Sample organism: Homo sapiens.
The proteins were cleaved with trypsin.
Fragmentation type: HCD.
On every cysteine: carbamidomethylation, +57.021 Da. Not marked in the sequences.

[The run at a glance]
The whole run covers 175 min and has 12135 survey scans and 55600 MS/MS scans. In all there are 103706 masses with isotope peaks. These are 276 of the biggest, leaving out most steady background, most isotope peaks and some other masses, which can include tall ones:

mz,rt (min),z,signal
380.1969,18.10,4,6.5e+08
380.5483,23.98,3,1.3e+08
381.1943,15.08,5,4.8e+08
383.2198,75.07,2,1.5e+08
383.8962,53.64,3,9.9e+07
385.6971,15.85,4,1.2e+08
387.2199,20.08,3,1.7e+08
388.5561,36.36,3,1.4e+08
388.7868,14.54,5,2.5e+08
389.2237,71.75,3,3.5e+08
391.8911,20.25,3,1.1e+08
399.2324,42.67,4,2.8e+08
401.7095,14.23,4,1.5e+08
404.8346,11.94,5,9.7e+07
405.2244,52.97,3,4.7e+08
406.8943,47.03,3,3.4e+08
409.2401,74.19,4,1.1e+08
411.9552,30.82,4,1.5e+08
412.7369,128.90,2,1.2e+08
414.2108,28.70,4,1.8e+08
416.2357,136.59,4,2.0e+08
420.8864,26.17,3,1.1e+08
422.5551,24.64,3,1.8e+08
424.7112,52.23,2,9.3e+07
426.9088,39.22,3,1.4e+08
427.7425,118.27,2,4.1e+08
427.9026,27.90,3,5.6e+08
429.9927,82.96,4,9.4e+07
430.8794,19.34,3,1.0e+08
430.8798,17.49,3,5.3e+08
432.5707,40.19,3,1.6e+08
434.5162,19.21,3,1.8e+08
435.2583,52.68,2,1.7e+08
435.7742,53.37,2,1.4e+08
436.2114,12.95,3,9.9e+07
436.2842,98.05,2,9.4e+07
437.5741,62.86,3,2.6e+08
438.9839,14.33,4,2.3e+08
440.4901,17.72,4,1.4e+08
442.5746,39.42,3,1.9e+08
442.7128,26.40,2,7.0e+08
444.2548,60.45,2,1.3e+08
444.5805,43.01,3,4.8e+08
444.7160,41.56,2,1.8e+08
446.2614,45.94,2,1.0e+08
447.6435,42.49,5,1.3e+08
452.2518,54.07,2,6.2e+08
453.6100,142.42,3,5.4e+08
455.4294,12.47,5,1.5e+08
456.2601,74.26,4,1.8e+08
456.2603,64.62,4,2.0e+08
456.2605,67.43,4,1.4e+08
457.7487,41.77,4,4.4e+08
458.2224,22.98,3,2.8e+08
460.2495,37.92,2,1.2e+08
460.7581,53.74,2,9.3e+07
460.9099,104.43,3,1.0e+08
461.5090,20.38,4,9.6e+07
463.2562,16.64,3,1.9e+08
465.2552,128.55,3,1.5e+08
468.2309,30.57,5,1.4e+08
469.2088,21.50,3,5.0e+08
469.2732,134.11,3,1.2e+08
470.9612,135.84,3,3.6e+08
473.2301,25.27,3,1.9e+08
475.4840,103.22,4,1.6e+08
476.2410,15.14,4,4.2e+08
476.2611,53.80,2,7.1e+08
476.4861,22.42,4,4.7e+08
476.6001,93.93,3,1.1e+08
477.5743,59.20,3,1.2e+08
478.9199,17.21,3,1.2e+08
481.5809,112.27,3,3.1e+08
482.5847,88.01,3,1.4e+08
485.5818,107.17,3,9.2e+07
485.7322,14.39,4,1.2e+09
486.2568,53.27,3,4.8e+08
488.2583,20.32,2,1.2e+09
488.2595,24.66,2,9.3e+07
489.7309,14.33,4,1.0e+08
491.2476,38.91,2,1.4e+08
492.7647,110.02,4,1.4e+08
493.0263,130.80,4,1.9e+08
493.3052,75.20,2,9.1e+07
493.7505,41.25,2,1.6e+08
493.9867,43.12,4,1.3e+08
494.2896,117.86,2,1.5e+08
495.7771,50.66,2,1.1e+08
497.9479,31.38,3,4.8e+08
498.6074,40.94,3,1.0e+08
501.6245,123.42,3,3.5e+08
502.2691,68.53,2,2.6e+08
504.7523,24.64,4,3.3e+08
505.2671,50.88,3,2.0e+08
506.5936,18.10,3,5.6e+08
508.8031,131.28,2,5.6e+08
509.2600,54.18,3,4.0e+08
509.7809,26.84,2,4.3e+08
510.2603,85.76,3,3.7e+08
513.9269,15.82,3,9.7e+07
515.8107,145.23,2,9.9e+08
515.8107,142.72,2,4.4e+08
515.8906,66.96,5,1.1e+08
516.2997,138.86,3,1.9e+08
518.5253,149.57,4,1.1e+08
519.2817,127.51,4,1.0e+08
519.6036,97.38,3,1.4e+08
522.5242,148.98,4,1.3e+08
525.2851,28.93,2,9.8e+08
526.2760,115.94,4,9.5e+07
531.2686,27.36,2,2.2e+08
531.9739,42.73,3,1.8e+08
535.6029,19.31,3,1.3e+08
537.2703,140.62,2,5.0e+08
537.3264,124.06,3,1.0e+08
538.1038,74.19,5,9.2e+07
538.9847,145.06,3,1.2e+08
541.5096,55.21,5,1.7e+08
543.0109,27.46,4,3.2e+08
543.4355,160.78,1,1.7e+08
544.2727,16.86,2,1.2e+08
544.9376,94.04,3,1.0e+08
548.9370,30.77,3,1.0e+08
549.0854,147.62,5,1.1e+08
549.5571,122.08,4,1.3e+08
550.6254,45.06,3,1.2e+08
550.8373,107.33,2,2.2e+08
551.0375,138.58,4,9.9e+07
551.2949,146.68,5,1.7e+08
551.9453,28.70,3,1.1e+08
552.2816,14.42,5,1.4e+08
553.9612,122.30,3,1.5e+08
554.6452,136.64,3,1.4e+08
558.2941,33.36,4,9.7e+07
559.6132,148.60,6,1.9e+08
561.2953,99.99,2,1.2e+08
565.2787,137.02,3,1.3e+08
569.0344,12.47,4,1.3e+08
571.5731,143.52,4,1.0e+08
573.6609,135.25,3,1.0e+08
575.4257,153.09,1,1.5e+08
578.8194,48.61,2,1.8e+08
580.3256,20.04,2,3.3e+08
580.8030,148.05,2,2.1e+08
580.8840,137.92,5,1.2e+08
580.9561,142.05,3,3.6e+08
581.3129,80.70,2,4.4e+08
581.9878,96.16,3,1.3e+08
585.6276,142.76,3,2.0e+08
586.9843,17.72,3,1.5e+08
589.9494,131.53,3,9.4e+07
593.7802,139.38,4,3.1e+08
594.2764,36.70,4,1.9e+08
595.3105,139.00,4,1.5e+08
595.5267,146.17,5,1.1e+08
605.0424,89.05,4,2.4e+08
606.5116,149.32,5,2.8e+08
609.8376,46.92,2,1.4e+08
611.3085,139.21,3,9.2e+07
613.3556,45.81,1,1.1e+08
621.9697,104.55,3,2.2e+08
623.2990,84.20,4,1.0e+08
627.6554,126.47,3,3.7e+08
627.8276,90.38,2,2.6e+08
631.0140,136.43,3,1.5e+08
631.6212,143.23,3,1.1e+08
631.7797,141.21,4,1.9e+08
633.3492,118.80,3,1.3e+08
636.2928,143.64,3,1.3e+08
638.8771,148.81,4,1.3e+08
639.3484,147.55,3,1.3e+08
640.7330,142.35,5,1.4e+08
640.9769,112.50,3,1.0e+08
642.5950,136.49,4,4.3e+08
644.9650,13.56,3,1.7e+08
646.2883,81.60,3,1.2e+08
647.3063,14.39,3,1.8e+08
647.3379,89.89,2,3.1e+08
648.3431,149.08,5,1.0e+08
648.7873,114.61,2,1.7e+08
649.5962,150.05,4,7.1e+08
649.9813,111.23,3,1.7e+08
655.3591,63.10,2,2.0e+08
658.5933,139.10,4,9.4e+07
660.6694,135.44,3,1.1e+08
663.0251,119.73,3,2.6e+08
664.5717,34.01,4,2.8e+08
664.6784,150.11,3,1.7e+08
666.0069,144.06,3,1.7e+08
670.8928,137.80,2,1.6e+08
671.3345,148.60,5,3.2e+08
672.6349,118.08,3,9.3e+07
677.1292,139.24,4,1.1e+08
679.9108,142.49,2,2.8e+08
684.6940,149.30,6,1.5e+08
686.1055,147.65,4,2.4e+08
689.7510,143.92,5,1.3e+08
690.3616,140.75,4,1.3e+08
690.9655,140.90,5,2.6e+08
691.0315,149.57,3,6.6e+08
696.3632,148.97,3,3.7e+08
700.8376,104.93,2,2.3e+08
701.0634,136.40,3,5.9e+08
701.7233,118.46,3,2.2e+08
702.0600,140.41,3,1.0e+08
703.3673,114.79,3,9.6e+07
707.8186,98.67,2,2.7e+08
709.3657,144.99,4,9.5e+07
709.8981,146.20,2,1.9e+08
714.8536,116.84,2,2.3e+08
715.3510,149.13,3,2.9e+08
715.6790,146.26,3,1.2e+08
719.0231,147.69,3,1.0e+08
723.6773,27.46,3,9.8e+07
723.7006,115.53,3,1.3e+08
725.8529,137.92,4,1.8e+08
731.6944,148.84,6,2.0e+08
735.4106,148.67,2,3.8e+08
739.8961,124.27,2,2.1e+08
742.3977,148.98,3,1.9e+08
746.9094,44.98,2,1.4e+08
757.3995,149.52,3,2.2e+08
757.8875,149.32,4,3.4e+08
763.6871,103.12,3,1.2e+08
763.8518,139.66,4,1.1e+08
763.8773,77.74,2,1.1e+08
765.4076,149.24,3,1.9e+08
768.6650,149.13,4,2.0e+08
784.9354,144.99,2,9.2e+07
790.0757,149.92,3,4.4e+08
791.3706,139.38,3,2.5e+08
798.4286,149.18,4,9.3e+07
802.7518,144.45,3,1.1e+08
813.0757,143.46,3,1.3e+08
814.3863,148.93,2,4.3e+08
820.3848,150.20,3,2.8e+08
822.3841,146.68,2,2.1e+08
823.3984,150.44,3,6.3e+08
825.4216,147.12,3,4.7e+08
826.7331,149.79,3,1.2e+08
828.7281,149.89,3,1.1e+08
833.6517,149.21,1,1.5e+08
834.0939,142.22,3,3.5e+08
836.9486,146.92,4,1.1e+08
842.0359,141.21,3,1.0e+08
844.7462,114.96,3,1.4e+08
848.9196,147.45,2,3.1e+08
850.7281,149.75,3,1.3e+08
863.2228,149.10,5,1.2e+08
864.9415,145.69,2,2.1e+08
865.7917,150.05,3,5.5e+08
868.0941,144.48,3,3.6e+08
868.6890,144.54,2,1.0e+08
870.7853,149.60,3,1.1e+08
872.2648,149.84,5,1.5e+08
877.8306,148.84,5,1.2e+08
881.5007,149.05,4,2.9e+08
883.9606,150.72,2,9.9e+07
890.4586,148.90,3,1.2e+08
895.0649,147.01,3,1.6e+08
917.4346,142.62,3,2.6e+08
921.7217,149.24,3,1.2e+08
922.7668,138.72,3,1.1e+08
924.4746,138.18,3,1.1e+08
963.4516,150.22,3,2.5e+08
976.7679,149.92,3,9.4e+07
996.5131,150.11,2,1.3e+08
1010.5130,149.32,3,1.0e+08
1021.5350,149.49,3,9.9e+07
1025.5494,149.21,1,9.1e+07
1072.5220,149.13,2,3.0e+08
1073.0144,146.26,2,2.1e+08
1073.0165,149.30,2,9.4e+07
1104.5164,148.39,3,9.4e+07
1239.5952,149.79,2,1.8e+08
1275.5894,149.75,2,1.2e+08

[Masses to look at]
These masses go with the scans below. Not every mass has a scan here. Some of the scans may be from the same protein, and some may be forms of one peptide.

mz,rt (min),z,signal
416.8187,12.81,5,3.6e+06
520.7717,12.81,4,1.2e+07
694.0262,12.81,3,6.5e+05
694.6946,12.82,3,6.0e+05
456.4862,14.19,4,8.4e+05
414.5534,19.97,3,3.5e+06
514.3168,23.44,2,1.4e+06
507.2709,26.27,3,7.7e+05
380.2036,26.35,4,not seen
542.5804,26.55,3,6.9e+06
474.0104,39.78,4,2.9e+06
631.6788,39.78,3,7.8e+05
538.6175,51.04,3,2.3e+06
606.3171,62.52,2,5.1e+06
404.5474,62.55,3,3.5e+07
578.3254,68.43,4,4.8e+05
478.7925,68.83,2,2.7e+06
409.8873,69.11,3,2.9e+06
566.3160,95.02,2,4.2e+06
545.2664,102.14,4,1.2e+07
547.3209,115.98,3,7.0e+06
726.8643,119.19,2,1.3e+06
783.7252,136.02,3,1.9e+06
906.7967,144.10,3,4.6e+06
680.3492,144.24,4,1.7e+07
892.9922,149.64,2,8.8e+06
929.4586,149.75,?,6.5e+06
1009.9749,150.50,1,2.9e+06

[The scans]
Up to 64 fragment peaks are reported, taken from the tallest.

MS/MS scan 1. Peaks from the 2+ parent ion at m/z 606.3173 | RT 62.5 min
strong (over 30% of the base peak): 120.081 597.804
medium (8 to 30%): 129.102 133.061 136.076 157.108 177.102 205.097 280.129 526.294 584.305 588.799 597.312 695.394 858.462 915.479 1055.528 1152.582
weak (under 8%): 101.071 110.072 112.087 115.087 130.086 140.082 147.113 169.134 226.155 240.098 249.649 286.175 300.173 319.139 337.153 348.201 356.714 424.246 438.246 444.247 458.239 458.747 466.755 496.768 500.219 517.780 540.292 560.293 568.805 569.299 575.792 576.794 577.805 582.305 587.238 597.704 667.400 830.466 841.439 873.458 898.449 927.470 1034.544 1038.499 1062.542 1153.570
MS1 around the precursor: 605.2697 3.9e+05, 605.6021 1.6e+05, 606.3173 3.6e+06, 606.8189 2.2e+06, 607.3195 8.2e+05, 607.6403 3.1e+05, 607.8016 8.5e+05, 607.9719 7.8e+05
Shortlist: {"RQGRTLYGFGG": "near certain"}
Protein: Histone H4 (H4C1, P62805)
Assignments:
y2	133.06
y3	280.13
y4	337.15
y5	500.22
y9	927.47
y10	1055.53
b5^2	300.17
b6^2	356.71
b7^2	438.25
b8^2	466.76
b9^2	540.29
b10^2	568.81
y4-H2O	319.14
y10-NH3	1038.50
b5-NH3	582.31
b6-NH3	695.39
b6-NH3^2	348.20
b7-NH3	858.46
b8-NH3	915.48
b8-NH3^2	458.24
b9-NH3	1062.54
b10-NH3^2	560.29
prec-H2O^2	597.31
prec-NH3^2	597.80
internal GF-CO	177.10
internal GF	205.10
Q immonium	101.07
R-NH3 immonium	112.09
F immonium	120.08
Y immonium	136.08

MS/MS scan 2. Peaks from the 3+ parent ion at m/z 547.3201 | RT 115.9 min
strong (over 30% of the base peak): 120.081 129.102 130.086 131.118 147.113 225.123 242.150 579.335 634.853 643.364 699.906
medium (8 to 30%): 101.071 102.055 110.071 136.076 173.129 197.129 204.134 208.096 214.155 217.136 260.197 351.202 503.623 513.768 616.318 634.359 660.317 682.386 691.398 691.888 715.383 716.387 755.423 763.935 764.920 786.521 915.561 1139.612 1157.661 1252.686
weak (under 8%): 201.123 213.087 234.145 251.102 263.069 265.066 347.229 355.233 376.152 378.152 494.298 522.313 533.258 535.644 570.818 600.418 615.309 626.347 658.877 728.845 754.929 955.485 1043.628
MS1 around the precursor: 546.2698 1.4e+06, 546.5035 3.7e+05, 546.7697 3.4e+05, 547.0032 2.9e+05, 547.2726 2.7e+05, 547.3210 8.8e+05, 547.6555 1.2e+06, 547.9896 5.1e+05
Shortlist: {"LQLQNQESVRALLK": "near certain"}
Protein: SRC kinase signaling inhibitor 1 (SRCIN1, Q9C0H9)
Assignments:
y1	147.11
y2	260.20
y5	600.42
y7	786.52
y8	915.56
y9	1043.63
y9^2	522.31
y10	1157.66
y10^2	579.34
y11^2	643.36
y12^2	699.91
y13^2	763.94
b2	242.15
b3	355.23
y1-H2O	129.10
y1-NH3	130.09
y10-NH3^2	570.82
y11-H2O^2	634.36
y11-NH3^2	634.85
y12-NH3^2	691.40
y13-H2O^2	754.93
y13-NH3^2	755.42
b2-NH3	225.12
a2	214.16
Q immonium	101.07
E immonium	102.06

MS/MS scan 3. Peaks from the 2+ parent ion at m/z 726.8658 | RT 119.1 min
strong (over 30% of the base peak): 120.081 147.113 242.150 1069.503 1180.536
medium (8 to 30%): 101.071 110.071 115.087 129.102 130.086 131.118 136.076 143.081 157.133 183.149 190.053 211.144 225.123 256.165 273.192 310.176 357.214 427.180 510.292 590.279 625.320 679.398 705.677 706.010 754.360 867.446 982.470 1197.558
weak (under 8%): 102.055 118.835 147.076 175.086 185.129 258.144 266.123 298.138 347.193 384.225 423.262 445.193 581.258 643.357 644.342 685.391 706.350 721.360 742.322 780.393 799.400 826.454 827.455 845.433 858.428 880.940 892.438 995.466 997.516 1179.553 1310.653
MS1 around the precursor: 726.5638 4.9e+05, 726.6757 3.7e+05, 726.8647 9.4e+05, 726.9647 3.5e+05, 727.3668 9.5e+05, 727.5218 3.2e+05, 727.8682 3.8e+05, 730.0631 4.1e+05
Shortlist: {"AALQSDLEDSLYK": "near certain"}
Protein: SRC kinase signaling inhibitor 1 (SRCIN1, Q9C0H9)
Assignments:
y1	147.11
y2	310.18
y3	423.26
y4	510.29
y5	625.32
y6	754.36
y7	867.45
y8	982.47
y9	1069.50
y10	1197.56
y11	1310.65
b2	143.08
b3	256.17
b4	384.23
y1-H2O	129.10
y1-NH3	130.09
y10-H2O	1179.55
y10-NH3	1180.54
y10-H2O^2	590.28
a2	115.09
internal AL-CO	157.13
internal AL	185.13
internal LQ	242.15
internal SDLE	445.19
Q immonium	101.07
E immonium	102.06
Y immonium	136.08

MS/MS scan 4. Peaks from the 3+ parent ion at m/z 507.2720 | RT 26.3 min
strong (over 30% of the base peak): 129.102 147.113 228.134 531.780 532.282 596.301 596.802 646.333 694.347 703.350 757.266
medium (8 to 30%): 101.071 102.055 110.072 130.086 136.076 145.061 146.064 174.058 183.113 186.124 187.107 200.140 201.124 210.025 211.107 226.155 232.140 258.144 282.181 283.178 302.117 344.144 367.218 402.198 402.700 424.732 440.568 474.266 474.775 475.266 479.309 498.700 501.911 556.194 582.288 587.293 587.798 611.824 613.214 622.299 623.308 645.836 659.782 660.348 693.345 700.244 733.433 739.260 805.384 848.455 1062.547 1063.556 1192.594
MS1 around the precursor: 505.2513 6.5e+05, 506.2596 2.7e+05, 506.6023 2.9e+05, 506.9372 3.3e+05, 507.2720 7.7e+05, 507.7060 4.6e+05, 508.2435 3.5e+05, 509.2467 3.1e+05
Shortlist: {"LNVEDVDSTKNRK at M+2": "near certain"}
Protein: Secretogranin-3 (SCG3, Q8WXD2)
Assignments:
y1	147.11
y6	733.43
y6^2	367.22
y7	848.46
y7^2	424.73
y8^2	474.27
y9	1062.55
y9^2	531.78
y10^2	596.30
y11^2	645.84
b2	228.13
y1-H2O	129.10
y1-NH3	130.09
y10-H2O^2	587.29
y12-NH3^2	694.35
b2-NH3	211.11
a2	200.14
internal VED	344.14
E immonium	102.06
y9^2 isotope	532.28
y10-H2O^2 isotope	587.80
y10^2 isotope	596.80
y11^2 isotope	646.33
y9 isotope	1063.56

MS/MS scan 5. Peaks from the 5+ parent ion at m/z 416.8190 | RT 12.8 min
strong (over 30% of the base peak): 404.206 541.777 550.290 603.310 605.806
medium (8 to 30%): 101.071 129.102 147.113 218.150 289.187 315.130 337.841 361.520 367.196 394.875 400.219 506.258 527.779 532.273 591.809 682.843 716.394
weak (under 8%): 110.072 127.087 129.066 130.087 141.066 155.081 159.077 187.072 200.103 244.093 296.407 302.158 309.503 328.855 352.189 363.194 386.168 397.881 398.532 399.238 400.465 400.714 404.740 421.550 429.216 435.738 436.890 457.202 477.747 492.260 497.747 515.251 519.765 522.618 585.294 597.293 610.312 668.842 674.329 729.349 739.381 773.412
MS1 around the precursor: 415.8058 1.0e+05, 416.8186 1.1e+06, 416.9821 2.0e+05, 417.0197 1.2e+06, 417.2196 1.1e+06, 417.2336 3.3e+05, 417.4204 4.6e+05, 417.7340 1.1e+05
Shortlist: {"TRSSRHTQGAQPGLADQAAK": "near certain"}
Protein: SRC kinase signaling inhibitor 1 (SRCIN1, Q9C0H9)
Assignments:
y1	147.11
y2	218.15
y3	289.19
y5	532.27
y6	603.31
y6^2	302.16
y7	716.39
y8	773.41
y9^2	435.74
y16^3	550.29
b6^2	363.19
b8^2	477.75
b9^2	506.26
b9^3	337.84
b10^2	541.78
b10^3	361.52
b11^2	605.81
b11^3	404.21
b13^2	682.84
b14^2	739.38
y1-H2O	129.10
y1-NH3	130.09
y4-H2O	399.24
y4-NH3	400.22
y5-NH3	515.25
y6-H2O	585.29
b9-NH3^2	497.75
b11-NH3^2	597.29
b13-NH3^2	674.33
internal PG-CO	127.09
internal GA	129.07
internal PG	155.08
internal AD-CO	159.08
internal AD	187.07
internal AQ	200.10
internal DQ	244.09
internal ADQ	315.13
internal ADQA	386.17
Q immonium	101.07
H immonium	110.07

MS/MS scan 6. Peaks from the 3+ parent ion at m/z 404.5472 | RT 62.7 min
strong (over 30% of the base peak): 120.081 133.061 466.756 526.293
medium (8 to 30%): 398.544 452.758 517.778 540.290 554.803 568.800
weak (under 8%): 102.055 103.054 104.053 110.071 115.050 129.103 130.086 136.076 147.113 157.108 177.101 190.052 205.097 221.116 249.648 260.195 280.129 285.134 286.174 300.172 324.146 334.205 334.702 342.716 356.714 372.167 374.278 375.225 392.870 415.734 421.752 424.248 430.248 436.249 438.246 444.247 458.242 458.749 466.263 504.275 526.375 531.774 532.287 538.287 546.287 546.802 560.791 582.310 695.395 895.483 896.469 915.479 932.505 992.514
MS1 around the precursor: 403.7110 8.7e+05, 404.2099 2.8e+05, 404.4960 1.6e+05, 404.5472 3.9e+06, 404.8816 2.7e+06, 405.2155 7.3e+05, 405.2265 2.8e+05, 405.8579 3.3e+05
Same neutral mass as scan 1, at another charge and at about the same time. Shared peaks include that scan's b5^2, b6^2, b7^2, b8^2, b9^2, b10^2, y2 and y3.
Shortlist: {"RQGRTLYGFGG": "near certain"}
Protein: Histone H4 (H4C1, P62805)
Assignments:
y2	133.06
y3	280.13
b4^2	249.65
b5^2	300.17
b6^2	356.71
b7^2	438.25
b8	932.51
b8^2	466.76
b9^2	540.29
b10^2	568.80
y2-H2O	115.05
b5-NH3	582.31
b6-NH3	695.40
b8-NH3	915.48
b8-NH3^2	458.24
b9-NH3^2	531.77
prec-H2O^3	398.54
internal GF-CO	177.10
internal GF	205.10
F immonium	120.08
Y immonium	136.08

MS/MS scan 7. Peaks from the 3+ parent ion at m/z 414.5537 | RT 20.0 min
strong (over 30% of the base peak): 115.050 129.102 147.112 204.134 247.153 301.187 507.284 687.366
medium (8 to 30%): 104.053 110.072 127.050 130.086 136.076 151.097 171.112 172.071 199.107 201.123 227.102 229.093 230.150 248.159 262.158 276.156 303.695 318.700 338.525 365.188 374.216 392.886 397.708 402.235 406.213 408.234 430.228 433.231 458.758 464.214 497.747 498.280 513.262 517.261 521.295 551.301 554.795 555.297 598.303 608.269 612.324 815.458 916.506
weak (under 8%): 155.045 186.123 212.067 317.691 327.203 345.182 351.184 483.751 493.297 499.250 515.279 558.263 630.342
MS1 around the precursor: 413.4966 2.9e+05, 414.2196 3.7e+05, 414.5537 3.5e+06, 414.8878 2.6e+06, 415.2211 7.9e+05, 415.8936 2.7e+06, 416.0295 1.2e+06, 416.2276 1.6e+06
Shortlist: {"GGNPTKGLDTPGK": "near certain"}
Protein: SRC kinase signaling inhibitor 1 (SRCIN1, Q9C0H9)
Assignments:
y1	147.11
y2	204.13
y3	301.19
y3^2	151.10
y4	402.24
y5	517.26
y6	630.34
y7	687.37
y8	815.46
y8^2	408.23
y9	916.51
y9^2	458.76
y10^2	507.28
y10^3	338.53
b2	115.05
b3	229.09
y1-H2O	129.10
y1-NH3	130.09
y2-H2O	186.12
y5-H2O	499.25
y10-H2O^2	498.28
b3-NH3	212.07
internal GL	171.11
internal GN	172.07
internal PT	199.11
internal TK	230.15
internal PTK	327.20

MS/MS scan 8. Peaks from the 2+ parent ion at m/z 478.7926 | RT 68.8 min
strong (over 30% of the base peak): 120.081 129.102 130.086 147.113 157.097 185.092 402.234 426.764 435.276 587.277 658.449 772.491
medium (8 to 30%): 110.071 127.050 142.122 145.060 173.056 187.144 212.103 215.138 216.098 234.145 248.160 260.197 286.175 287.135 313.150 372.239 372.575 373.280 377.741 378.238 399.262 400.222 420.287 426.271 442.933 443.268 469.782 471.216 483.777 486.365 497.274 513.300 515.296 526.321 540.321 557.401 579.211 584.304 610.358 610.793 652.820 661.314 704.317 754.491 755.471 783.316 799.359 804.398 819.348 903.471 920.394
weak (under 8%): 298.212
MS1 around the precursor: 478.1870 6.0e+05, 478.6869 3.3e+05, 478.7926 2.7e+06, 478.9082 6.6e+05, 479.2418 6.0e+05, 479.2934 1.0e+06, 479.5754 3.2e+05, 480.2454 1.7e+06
Shortlist: {"SPNTAILIK": "near certain"}
Protein: SRC kinase signaling inhibitor 1 (SRCIN1, Q9C0H9)
Assignments:
y1	147.11
y2	260.20
y3	373.28
y4	486.37
y5	557.40
y6	658.45
y7	772.49
y8^2	435.28
b2	185.09
b5	471.22
b6	584.30
y1-H2O	129.10
y1-NH3	130.09
y7-NH3	755.47
y7-H2O^2	377.74
y7-NH3^2	378.24
y8-H2O^2	426.27
y8-NH3^2	426.76
a2	157.10
prec-H2O^2	469.78
internal PN	212.10
internal NT	216.10
internal TAI	286.18
internal NTA	287.14
internal AIL	298.21
internal PNT	313.15
internal TAIL	399.26
internal PNTAI	497.27
internal PNTAIL	610.36

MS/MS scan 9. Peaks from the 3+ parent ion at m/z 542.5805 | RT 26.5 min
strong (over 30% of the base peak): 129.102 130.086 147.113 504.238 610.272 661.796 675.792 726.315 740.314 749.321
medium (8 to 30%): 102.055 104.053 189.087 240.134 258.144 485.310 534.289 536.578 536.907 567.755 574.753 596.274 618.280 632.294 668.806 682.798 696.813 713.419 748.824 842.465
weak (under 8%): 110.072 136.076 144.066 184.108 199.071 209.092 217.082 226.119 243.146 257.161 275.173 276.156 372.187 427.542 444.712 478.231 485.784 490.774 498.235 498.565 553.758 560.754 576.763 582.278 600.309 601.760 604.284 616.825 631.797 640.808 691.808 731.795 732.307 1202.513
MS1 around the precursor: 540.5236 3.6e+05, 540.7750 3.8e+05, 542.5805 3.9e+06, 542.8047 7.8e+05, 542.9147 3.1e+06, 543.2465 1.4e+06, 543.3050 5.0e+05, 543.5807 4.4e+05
Shortlist: {"DTETRERMEAMEK": "near certain"}
Protein: SRC kinase signaling inhibitor 1 (SRCIN1, Q9C0H9)
Assignments:
y1	147.11
y2	276.16
y4	478.23
y10^2	640.81
y10^3	427.54
y12^3	504.24
b2	217.08
b7^2	444.71
b9^2	574.75
b10^2	610.27
b11^2	675.79
b12^2	740.31
y1-H2O	129.10
y1-NH3	130.09
y2-H2O	258.14
y10-H2O^2	631.80
y10-NH3^2	632.29
y11-NH3^2	696.81
b2-H2O	199.07
b10-NH3	1202.51
b10-NH3^2	601.76
b12-NH3^2	731.80
a2	189.09
prec-H2O^3	536.58
prec-NH3^3	536.91
E immonium	102.06
M immonium	104.05

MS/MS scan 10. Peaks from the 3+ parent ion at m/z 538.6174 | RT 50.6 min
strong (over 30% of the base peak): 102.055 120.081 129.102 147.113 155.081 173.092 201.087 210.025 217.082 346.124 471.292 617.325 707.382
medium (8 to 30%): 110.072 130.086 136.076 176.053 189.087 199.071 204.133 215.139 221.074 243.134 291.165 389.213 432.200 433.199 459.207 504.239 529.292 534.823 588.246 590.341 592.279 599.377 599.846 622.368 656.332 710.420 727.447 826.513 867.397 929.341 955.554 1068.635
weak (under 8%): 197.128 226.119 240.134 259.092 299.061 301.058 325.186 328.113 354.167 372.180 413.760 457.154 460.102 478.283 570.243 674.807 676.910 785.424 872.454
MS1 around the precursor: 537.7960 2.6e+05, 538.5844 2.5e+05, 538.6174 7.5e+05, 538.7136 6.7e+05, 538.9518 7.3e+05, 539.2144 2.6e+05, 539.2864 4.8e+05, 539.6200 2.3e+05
Shortlist: {"AESEELEVQKPQVK": "near certain"}
Protein: SRC kinase signaling inhibitor 1 (SRCIN1, Q9C0H9)
Assignments:
y1	147.11
y4	471.29
y6	727.45
y7	826.51
y7^2	413.76
y8	955.55
y8^2	478.28
y9	1068.64
y9^2	534.82
y12^2	707.38
b2	201.09
y1-H2O	129.10
y1-NH3	130.09
y6-NH3	710.42
y10-H2O^2	590.34
a2	173.09
internal PQV	325.19
internal ESE-H2O	328.11
internal ESE	346.12
internal SEEL	459.21
E immonium	102.06

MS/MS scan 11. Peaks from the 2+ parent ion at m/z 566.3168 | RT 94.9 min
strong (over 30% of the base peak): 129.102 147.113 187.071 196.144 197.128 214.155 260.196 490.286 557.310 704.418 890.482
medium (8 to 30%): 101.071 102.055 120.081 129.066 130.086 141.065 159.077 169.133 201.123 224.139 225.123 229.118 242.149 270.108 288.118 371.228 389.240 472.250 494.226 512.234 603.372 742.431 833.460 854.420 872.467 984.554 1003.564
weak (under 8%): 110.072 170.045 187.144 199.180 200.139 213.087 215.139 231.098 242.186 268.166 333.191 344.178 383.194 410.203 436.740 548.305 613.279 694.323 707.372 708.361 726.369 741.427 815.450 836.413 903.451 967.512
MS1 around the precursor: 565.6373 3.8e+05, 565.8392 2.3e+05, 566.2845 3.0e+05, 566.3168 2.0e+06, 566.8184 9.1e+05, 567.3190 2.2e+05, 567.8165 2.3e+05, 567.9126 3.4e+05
Shortlist: {"QLGETLTELK": "near certain"}
Protein: SRC kinase signaling inhibitor 1 (SRCIN1, Q9C0H9)
Assignments:
y1	147.11
y2	260.20
y3	389.24
y4	490.29
y5	603.37
y6	704.42
y7	833.46
y8	890.48
y9	1003.56
b2	242.15
y1-H2O	129.10
y1-NH3	130.09
y2-H2O	242.19
y3-H2O	371.23
y7-H2O	815.45
y8-H2O	872.47
y8-H2O^2	436.74
b2-H2O	224.14
b2-NH3	225.12
b4-H2O	410.20
b5-NH3	512.23
b7-NH3	726.37
b8-H2O	854.42
b9-H2O	967.51
a1	101.07
a2	214.16
prec-H2O^2	557.31
internal GE-CO	159.08
internal GE	187.07
internal TL-CO	187.14
internal TL-H2O	197.13
internal ET-H2O	213.09
internal TL	215.14
internal ET	231.10
internal GET-H2O	270.11
internal GET	288.12
internal ETL	344.18
E immonium	102.06

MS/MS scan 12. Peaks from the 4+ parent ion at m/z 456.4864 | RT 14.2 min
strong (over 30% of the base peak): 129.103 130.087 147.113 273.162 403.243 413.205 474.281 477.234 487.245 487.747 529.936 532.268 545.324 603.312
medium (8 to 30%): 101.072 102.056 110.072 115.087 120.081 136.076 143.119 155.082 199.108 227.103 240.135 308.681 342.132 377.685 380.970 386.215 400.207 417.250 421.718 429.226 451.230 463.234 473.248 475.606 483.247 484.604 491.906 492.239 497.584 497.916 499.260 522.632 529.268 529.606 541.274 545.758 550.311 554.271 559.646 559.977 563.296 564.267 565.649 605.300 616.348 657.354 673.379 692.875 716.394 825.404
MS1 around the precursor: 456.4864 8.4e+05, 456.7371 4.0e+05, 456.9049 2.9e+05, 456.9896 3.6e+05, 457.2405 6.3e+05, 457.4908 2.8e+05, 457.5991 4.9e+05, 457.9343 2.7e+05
Compared with scan 5, the neutral mass is about 257.14 Da lighter. The peaks in common include that scan's y1, y5, y6 and y7. Moved by the same mass, divided by the ion's charge: scan 5's b9^2 to 377.69 (b7^2 here), b10^2 to 413.21 (b8^2 here), b11^2 to 477.23 (b9^2 here), b13^2 to 554.27 (b11^2 here).
Shortlist: {"SSRHTQGAQPGLADQAAK": "very likely"}
Protein: SRC kinase signaling inhibitor 1 (SRCIN1, Q9C0H9)
Assignments:
y1	147.11
y4	417.25
y5	532.27
y6	603.31
y7	716.39
b7^2	377.69
b8	825.40
b8^2	413.21
b9^2	477.23
b11^2	554.27
y1-H2O	129.10
y1-NH3	130.09
b11-NH3^2	545.76
Q immonium	101.07
H immonium	110.07

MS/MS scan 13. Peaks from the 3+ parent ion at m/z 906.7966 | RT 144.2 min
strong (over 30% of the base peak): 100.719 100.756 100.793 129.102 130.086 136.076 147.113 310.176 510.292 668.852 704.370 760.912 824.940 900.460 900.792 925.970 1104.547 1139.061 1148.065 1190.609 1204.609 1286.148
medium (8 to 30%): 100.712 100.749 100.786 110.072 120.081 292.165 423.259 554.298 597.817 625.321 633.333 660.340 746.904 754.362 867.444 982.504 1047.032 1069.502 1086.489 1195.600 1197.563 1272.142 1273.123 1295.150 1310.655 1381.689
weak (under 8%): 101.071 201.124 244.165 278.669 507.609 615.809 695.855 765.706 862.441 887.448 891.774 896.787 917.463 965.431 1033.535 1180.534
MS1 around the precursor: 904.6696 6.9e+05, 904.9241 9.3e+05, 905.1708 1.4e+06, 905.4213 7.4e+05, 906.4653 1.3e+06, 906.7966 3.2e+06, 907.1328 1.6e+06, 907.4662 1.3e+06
Shortlist: {"RGSVRSLSTYSAAALQSDLEDSLYK at M+1": "near certain"}
Protein: SRC kinase signaling inhibitor 1 (SRCIN1, Q9C0H9)
Assignments:
y1	147.11
y2	310.18
y3	423.26
y4	510.29
y5	625.32
y6	754.36
y7	867.44
y9	1069.50
y10	1197.56
y11	1310.66
y12	1381.69
b5^2	278.67
b10^2	554.30
b11^2	597.82
b12^2	633.33
b13^2	668.85
b14^2	704.37
b15^2	760.91
b16^2	824.94
b18^2	925.97
b19^2	982.50
b20^2	1047.03
b21^2	1104.55
b22^2	1148.07
b23^2	1204.61
b24^2	1286.15
y1-H2O	129.10
y1-NH3	130.09
y2-H2O	292.17
y10-NH3	1180.53
y24-H2O^2	1272.14
b13-NH3^2	660.34
b14-NH3^2	695.86
b18-NH3^2	917.46
b22-H2O^2	1139.06
b23-H2O^2	1195.60
prec-H2O^3	900.46
prec-NH3^3	900.79
internal SL	201.12
Q immonium	101.07
Y immonium	136.08

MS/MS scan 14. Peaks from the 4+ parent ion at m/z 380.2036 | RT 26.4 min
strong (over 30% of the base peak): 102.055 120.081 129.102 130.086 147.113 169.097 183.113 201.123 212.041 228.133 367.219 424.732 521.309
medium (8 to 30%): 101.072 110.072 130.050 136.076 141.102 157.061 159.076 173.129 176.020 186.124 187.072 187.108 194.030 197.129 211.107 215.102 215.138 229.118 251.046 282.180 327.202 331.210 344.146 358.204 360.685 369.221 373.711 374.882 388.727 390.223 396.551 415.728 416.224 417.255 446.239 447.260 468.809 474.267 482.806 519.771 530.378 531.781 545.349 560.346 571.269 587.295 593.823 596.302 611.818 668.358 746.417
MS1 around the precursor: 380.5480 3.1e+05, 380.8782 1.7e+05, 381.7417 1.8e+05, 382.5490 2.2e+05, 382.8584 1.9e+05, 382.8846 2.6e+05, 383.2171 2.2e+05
Shortlist: {"LNVEDVDSTKNRK": "near certain"}
Protein: Secretogranin-3 (SCG3, Q8WXD2)
Assignments:
y1	147.11
y3	417.26
y4	545.35
y6^2	367.22
y7^2	424.73
y8^2	474.27
y9^2	531.78
y10^2	596.30
b2	228.13
b3	327.20
b5	571.27
y1-H2O	129.10
y1-NH3	130.09
y7-H2O^2	415.73
y7-NH3^2	416.22
y10-H2O^2	587.30
b2-NH3	211.11
internal VED	344.15
E immonium	102.06

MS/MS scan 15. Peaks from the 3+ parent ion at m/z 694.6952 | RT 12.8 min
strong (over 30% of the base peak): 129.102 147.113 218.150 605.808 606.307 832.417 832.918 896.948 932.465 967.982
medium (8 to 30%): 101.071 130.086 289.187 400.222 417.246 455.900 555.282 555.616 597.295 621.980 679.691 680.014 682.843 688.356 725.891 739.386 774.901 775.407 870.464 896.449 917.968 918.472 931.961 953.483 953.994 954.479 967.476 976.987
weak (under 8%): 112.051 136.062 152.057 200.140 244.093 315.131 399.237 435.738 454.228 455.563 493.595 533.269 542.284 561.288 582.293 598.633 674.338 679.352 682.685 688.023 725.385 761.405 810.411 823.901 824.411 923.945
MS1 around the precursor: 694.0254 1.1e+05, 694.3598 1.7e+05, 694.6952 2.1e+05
Shortlist: {"TRSSRHTQGAQPGLADQAAK at M+2": "near certain"}
Protein: SRC kinase signaling inhibitor 1 (SRCIN1, Q9C0H9)
Assignments:
y1	147.11
y2	218.15
y3	289.19
y4	417.25
y9	870.46
y9^2	435.74
b6	725.39
b8	954.48
b11^2	605.81
b13^2	682.84
b14^2	739.39
b15^2	774.90
b16^2	832.42
b17^2	896.45
b18^2	931.96
b19^2	967.48
y1-H2O	129.10
y1-NH3	130.09
y2-H2O	200.14
y4-H2O	399.24
y4-NH3	400.22
y12-NH3^2	555.28
b10-NH3^2	533.27
b11-NH3^2	597.30
b13-NH3^2	674.34
b16-NH3^2	823.90
prec-H2O^3	688.02
prec-NH3^3	688.36
internal DQ	244.09
internal ADQ	315.13
internal PGLAD	454.23
internal PGLADQ	582.29
Q immonium	101.07
b11^2 isotope	606.31
b15^2 isotope	775.41
b16^2 isotope	832.92
b17^2 isotope	896.95
b18^2 isotope	932.47
b19^2 isotope	967.98

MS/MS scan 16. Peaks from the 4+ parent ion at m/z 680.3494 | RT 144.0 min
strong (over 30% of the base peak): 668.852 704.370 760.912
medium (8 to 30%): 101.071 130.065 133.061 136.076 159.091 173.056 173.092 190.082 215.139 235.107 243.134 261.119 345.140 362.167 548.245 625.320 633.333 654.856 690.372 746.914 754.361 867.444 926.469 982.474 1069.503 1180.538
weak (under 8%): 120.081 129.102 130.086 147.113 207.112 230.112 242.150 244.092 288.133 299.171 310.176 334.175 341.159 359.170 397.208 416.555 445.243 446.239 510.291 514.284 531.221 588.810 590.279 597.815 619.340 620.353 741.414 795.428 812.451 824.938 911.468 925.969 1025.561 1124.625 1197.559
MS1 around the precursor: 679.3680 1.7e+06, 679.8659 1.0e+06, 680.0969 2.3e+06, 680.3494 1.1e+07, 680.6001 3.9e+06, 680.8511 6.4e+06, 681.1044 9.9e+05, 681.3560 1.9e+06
Shortlist: {"RGSVRSLSTYSAAALQSDLEDSLYK at M+1": "near certain"}
Protein: SRC kinase signaling inhibitor 1 (SRCIN1, Q9C0H9)
Assignments:
y1	147.11
y2	310.18
y4	510.29
y5	625.32
y6	754.36
y7	867.44
y8	982.47
y9	1069.50
y10	1197.56
b11^2	597.82
b12^2	633.33
b13^2	668.85
b13^3	446.24
b14^2	704.37
b15^2	760.91
b16^2	824.94
b18^2	925.97
y1-H2O	129.10
y1-NH3	130.09
y10-NH3	1180.54
y10-H2O^2	590.28
b11-H2O^2	588.81
internal LE-CO	215.14
internal SAA	230.11
internal LQ	242.15
internal LE	243.13
Q immonium	101.07
Y immonium	136.08
b18^2 isotope	926.47

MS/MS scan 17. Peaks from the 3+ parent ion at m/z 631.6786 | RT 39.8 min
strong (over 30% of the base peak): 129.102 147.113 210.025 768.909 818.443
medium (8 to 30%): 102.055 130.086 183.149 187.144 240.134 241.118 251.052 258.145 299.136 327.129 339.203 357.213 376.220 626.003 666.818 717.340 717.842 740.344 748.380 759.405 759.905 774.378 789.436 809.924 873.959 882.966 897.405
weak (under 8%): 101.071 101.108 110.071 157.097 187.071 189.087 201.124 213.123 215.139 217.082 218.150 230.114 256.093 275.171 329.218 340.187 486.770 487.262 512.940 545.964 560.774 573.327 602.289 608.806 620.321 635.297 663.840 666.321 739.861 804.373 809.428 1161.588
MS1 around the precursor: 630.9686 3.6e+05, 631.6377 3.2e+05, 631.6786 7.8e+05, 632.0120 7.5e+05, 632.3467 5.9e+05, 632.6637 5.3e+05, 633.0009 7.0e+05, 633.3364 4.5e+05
Shortlist: {"KEVPIHRVADISGDTQK": "near certain"}
Protein: Staphylococcal nuclease domain-containing protein 1 (SND1, Q7KZF4)
Assignments:
y1	147.11
y2	275.17
y3	376.22
y6	635.30
y7	748.38
y12^2	663.84
y14^2	768.91
y14^3	512.94
y15^2	818.44
y15^3	545.96
y16^2	882.97
b2	258.15
b3	357.21
b10^2	573.33
b14^2	759.41
b15^2	809.92
b16^2	873.96
y1-H2O	129.10
y1-NH3	130.09
y14-H2O^2	759.91
b2-H2O	240.13
b2-NH3	241.12
b3-H2O	339.20
b3-NH3	340.19
a1	101.11
a3	329.22
prec-NH3^3	626.00
internal AD	187.07
internal DT-CO	189.09
internal IS	201.12
internal DT	217.08
internal TQ	230.11
Q immonium	101.07
E immonium	102.06
H immonium	110.07

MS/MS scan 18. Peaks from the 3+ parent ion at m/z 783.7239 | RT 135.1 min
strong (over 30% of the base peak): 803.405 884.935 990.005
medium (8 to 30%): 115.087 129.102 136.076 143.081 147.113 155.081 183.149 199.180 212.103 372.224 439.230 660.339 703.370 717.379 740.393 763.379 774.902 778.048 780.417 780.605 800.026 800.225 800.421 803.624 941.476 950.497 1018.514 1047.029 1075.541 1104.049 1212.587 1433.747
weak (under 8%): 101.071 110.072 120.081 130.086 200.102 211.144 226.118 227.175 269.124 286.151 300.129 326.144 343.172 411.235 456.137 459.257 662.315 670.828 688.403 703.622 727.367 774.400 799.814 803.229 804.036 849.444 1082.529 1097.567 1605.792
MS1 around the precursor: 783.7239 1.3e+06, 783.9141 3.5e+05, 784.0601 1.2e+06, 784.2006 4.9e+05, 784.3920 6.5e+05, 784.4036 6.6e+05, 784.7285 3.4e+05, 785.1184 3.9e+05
Shortlist: {"AAGGGGPLYGDGYGFRLPPSSPQK": "near certain"}
Protein: SRC kinase signaling inhibitor 1 (SRCIN1, Q9C0H9)
Assignments:
y1	147.11
y3	372.22
y4	459.26
y7	740.39
y13	1433.75
y13^2	717.38
y14^2	774.90
y15	1605.79
y15^2	803.41
y16^2	884.94
y17^2	941.48
y18^2	990.01
y19^2	1018.51
y20^2	1047.03
y21^2	1075.54
y22^2	1104.05
b2	143.08
b3	200.10
y1-H2O	129.10
y1-NH3	130.09
a2	115.09
prec-NH3^3	778.05
internal GP	155.08
internal PL-CO	183.15
internal PL	211.14
internal GGP	212.10
internal PQ	226.12
internal GGGP	269.12
Q immonium	101.07
F immonium	120.08
Y immonium	136.08

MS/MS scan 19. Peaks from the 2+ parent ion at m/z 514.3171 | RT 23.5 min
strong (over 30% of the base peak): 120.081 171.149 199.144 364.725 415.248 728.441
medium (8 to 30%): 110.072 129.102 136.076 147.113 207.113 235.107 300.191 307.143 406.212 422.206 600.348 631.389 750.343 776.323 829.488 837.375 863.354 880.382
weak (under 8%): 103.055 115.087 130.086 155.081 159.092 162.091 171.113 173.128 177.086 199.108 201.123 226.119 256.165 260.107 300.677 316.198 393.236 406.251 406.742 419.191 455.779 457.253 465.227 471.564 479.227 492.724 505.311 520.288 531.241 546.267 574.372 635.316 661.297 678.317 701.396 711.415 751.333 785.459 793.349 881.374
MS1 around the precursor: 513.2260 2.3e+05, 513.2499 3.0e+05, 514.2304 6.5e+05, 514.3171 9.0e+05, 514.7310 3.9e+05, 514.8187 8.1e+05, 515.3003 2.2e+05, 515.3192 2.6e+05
Shortlist: {"VVTPGASRLK": "near certain"}
Protein: SRC kinase signaling inhibitor 1 (SRCIN1, Q9C0H9)
Assignments:
y1	147.11
y5	574.37
y6	631.39
y6^2	316.20
y7	728.44
y7^2	364.73
y8	829.49
y8^2	415.25
b2	199.14
b3	300.19
y1-H2O	129.10
y1-NH3	130.09
y7-NH3	711.42
y9-H2O^2	455.78
a2	171.15
prec-H2O^2	505.31
internal PG	155.08
internal TP-CO	171.11
internal VT-CO	173.13
internal TP	199.11
internal VT	201.12
internal PGA	226.12

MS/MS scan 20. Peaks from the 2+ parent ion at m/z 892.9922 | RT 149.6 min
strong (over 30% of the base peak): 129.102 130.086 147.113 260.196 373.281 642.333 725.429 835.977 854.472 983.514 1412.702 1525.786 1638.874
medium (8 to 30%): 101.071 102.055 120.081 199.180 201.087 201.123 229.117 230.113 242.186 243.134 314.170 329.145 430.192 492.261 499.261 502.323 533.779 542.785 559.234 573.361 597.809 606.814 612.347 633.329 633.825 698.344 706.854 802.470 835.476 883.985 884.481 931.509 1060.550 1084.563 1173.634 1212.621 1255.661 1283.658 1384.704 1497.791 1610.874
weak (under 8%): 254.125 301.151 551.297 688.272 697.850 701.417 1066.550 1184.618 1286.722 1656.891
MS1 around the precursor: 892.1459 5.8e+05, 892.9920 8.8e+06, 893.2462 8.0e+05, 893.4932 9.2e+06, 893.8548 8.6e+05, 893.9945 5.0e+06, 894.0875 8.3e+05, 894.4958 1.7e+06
Shortlist: {"DINRLLEETQAELLK": "near certain"}
Protein: SRC kinase signaling inhibitor 1 (SRCIN1, Q9C0H9)
Assignments:
y1	147.11
y2	260.20
y3	373.28
y4	502.32
y5	573.36
y6	701.42
y7	802.47
y8	931.51
y9	1060.55
y10	1173.63
y11	1286.72
y14^2	835.48
b2	229.12
b4	499.26
b5	612.35
b6	725.43
b7	854.47
b8	983.51
b8^2	492.26
b9	1084.56
b9^2	542.79
b10	1212.62
b10^2	606.81
b11	1283.66
b11^2	642.33
b12	1412.70
b12^2	706.85
b13	1525.79
b14	1638.87
y1-H2O	129.10
y1-NH3	130.09
y2-H2O	242.19
b9-H2O	1066.55
b9-H2O^2	533.78
b10-H2O^2	597.81
b11-H2O^2	633.33
b11-NH3^2	633.83
b12-H2O^2	697.85
b12-NH3^2	698.34
a2	201.12
a10	1184.62
a11	1255.66
a12	1384.70
a13	1497.79
a14	1610.87
prec-H2O^2	883.99
prec-NH3^2	884.48
internal AE	201.09
internal TQ	230.11
internal LE	243.13
internal TQA	301.15
internal AEL	314.17
internal QAE	329.15
internal ETQA	430.19
Q immonium	101.07
E immonium	102.06
y14^2 isotope	835.98

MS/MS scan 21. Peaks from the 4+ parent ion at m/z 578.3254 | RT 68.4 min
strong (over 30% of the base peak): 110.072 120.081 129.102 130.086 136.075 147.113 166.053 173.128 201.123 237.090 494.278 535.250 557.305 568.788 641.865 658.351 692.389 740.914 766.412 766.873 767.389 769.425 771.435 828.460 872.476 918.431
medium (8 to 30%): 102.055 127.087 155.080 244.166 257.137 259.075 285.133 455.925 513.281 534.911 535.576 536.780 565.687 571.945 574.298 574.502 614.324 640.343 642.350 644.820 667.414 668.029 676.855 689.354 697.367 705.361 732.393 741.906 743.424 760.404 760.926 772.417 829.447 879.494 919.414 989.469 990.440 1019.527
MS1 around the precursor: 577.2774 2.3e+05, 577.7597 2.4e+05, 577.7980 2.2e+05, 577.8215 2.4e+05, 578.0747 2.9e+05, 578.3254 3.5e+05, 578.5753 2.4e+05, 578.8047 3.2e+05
Shortlist: {"ARITDTIGPTETSIAPRQRPK at M+2": "very likely"}
Protein: Isoform 3 of BMP-2-inducible protein kinase (BMP2K, Q9NSY1-3) (or a close relative)
Assignments:
y1	147.11
y2	244.17
y11^2	641.87
y12^2	692.39
y13^2	740.91
y13^3	494.28
y14^2	769.43
y14^3	513.28
b5	557.31
b6	658.35
b7	771.44
b8	828.46
y1-H2O	129.10
y1-NH3	130.09
b6-H2O	640.34
E immonium	102.06

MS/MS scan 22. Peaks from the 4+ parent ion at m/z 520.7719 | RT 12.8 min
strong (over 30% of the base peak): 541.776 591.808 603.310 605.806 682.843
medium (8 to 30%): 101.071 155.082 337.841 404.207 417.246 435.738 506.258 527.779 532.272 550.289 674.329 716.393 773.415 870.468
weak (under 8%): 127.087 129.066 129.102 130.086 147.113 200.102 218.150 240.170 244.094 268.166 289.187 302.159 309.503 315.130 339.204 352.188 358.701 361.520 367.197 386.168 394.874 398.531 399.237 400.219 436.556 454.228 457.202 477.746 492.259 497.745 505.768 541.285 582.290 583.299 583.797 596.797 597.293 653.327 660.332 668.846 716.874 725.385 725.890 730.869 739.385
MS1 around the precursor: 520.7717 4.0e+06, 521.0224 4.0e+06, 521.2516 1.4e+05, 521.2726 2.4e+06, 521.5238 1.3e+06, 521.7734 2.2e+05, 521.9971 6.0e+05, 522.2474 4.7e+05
Same neutral mass as scan 5, at another charge and at about the same time. Recurring here: scan 5's y3, y5, y6, y6^2, y7, y8, y9^2 and y16^3.
Shortlist: {"TRSSRHTQGAQPGLADQAAK": "near certain"}
Protein: SRC kinase signaling inhibitor 1 (SRCIN1, Q9C0H9)
Assignments:
y1	147.11
y2	218.15
y3	289.19
y4	417.25
y5	532.27
y6	603.31
y6^2	302.16
y7	716.39
y7^2	358.70
y8	773.42
y9	870.47
y9^2	435.74
y16^3	550.29
b6	725.39
b8^2	477.75
b9^2	506.26
b9^3	337.84
b10^2	541.78
b10^3	361.52
b11^2	605.81
b11^3	404.21
b12^3	436.56
b13^2	682.84
b14^2	739.39
y1-H2O	129.10
y1-NH3	130.09
y4-H2O	399.24
y4-NH3	400.22
b9-NH3^2	497.75
b11-H2O^2	596.80
b11-NH3^2	597.29
b13-NH3^2	674.33
b14-NH3^2	730.87
internal PG-CO	127.09
internal GA	129.07
internal PG	155.08
internal AQ	200.10
internal DQ	244.09
internal PGL	268.17
internal ADQ	315.13
internal PGLA	339.20
internal ADQA	386.17
internal PGLAD	454.23
internal PGLADQ	582.29
Q immonium	101.07

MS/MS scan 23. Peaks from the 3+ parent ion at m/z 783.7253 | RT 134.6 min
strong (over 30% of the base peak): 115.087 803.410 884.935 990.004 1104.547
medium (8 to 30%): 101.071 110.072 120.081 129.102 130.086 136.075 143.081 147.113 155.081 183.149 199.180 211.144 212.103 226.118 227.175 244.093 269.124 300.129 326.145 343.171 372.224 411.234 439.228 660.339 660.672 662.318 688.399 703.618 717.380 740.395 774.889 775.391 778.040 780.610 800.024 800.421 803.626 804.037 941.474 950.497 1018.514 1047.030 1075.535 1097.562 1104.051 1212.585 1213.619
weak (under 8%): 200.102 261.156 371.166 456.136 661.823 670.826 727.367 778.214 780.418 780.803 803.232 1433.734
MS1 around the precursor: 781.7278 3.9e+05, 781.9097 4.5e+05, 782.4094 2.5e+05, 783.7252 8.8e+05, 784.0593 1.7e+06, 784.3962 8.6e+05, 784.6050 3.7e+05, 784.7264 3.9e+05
The same precursor as scan 18. The peaks in common include scan 18's y15^2, y16^2, y17^2, y18^2, y19^2, y20^2, y21^2 and y22^2.
Shortlist: {"AAGGGGPLYGDGYGFRLPPSSPQK": "near certain"}
Protein: SRC kinase signaling inhibitor 1 (SRCIN1, Q9C0H9)
Assignments:
y1	147.11
y3	372.22
y7	740.40
y13^2	717.38
y14^2	774.89
y15^2	803.41
y16^2	884.94
y17^2	941.47
y18^2	990.00
y19^2	1018.51
y20^2	1047.03
y21^2	1075.54
y22^2	1104.05
b2	143.08
b3	200.10
b6	371.17
y1-H2O	129.10
y1-NH3	130.09
a2	115.09
a6	343.17
internal GP	155.08
internal PL-CO	183.15
internal PL	211.14
internal GGP	212.10
internal PQ	226.12
internal GGGP	269.12
Q immonium	101.07
F immonium	120.08
Y immonium	136.08
y22^2 isotope	1104.55

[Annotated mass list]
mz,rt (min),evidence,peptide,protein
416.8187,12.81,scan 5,TRSSRHTQGAQPGLADQAAK,SRCIN1
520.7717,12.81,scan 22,TRSSRHTQGAQPGLADQAAK,SRCIN1
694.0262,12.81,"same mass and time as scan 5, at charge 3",TRSSRHTQGAQPGLADQAAK,SRCIN1
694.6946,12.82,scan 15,TRSSRHTQGAQPGLADQAAK at M+2,SRCIN1
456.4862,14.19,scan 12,SSRHTQGAQPGLADQAAK,SRCIN1
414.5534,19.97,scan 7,GGNPTKGLDTPGK,SRCIN1
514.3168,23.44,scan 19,VVTPGASRLK,SRCIN1
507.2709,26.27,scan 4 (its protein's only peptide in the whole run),LNVEDVDSTKNRK at M+2,SCG3 (rests on one peptide)
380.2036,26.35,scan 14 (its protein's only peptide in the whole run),LNVEDVDSTKNRK,SCG3 (rests on one peptide)
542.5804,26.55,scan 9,DTETRERMEAMEK,SRCIN1
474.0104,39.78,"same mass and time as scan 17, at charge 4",KEVPIHRVADISGDTQK,SND1
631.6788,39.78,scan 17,KEVPIHRVADISGDTQK,SND1
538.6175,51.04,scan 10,AESEELEVQKPQVK,SRCIN1
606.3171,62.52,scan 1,RQGRTLYGFGG,H4C1
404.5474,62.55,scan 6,RQGRTLYGFGG,H4C1
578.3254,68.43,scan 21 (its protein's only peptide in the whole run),ARITDTIGPTETSIAPRQRPK at M+2,BMP2K (or a close relative) (rests on one peptide)
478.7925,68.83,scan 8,SPNTAILIK,SRCIN1
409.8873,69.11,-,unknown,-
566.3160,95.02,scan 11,QLGETLTELK,SRCIN1
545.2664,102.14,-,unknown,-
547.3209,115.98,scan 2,LQLQNQESVRALLK,SRCIN1
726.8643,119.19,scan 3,AALQSDLEDSLYK,SRCIN1
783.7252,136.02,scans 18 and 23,AAGGGGPLYGDGYGFRLPPSSPQK,SRCIN1
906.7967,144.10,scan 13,RGSVRSLSTYSAAALQSDLEDSLYK at M+1,SRCIN1
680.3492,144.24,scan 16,RGSVRSLSTYSAAALQSDLEDSLYK at M+1,SRCIN1
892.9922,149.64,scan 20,DINRLLEETQAELLK,SRCIN1
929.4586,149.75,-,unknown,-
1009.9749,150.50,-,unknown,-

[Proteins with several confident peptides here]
- Scans 2, 3, 5, 7, 8, 9, 10, 11, 12, 13, 15, 16, 18, 19, 20, 22 and 23: 13 peptides of SRC kinase signaling inhibitor 1 (SRCIN1, Q9C0H9). These scans cover residues 116-135, 225-233, 429-477, 563-575, 674-687, 768-777, 887-899, 929-943, 1041-1054 and 1101-1110 of its 1183 residues.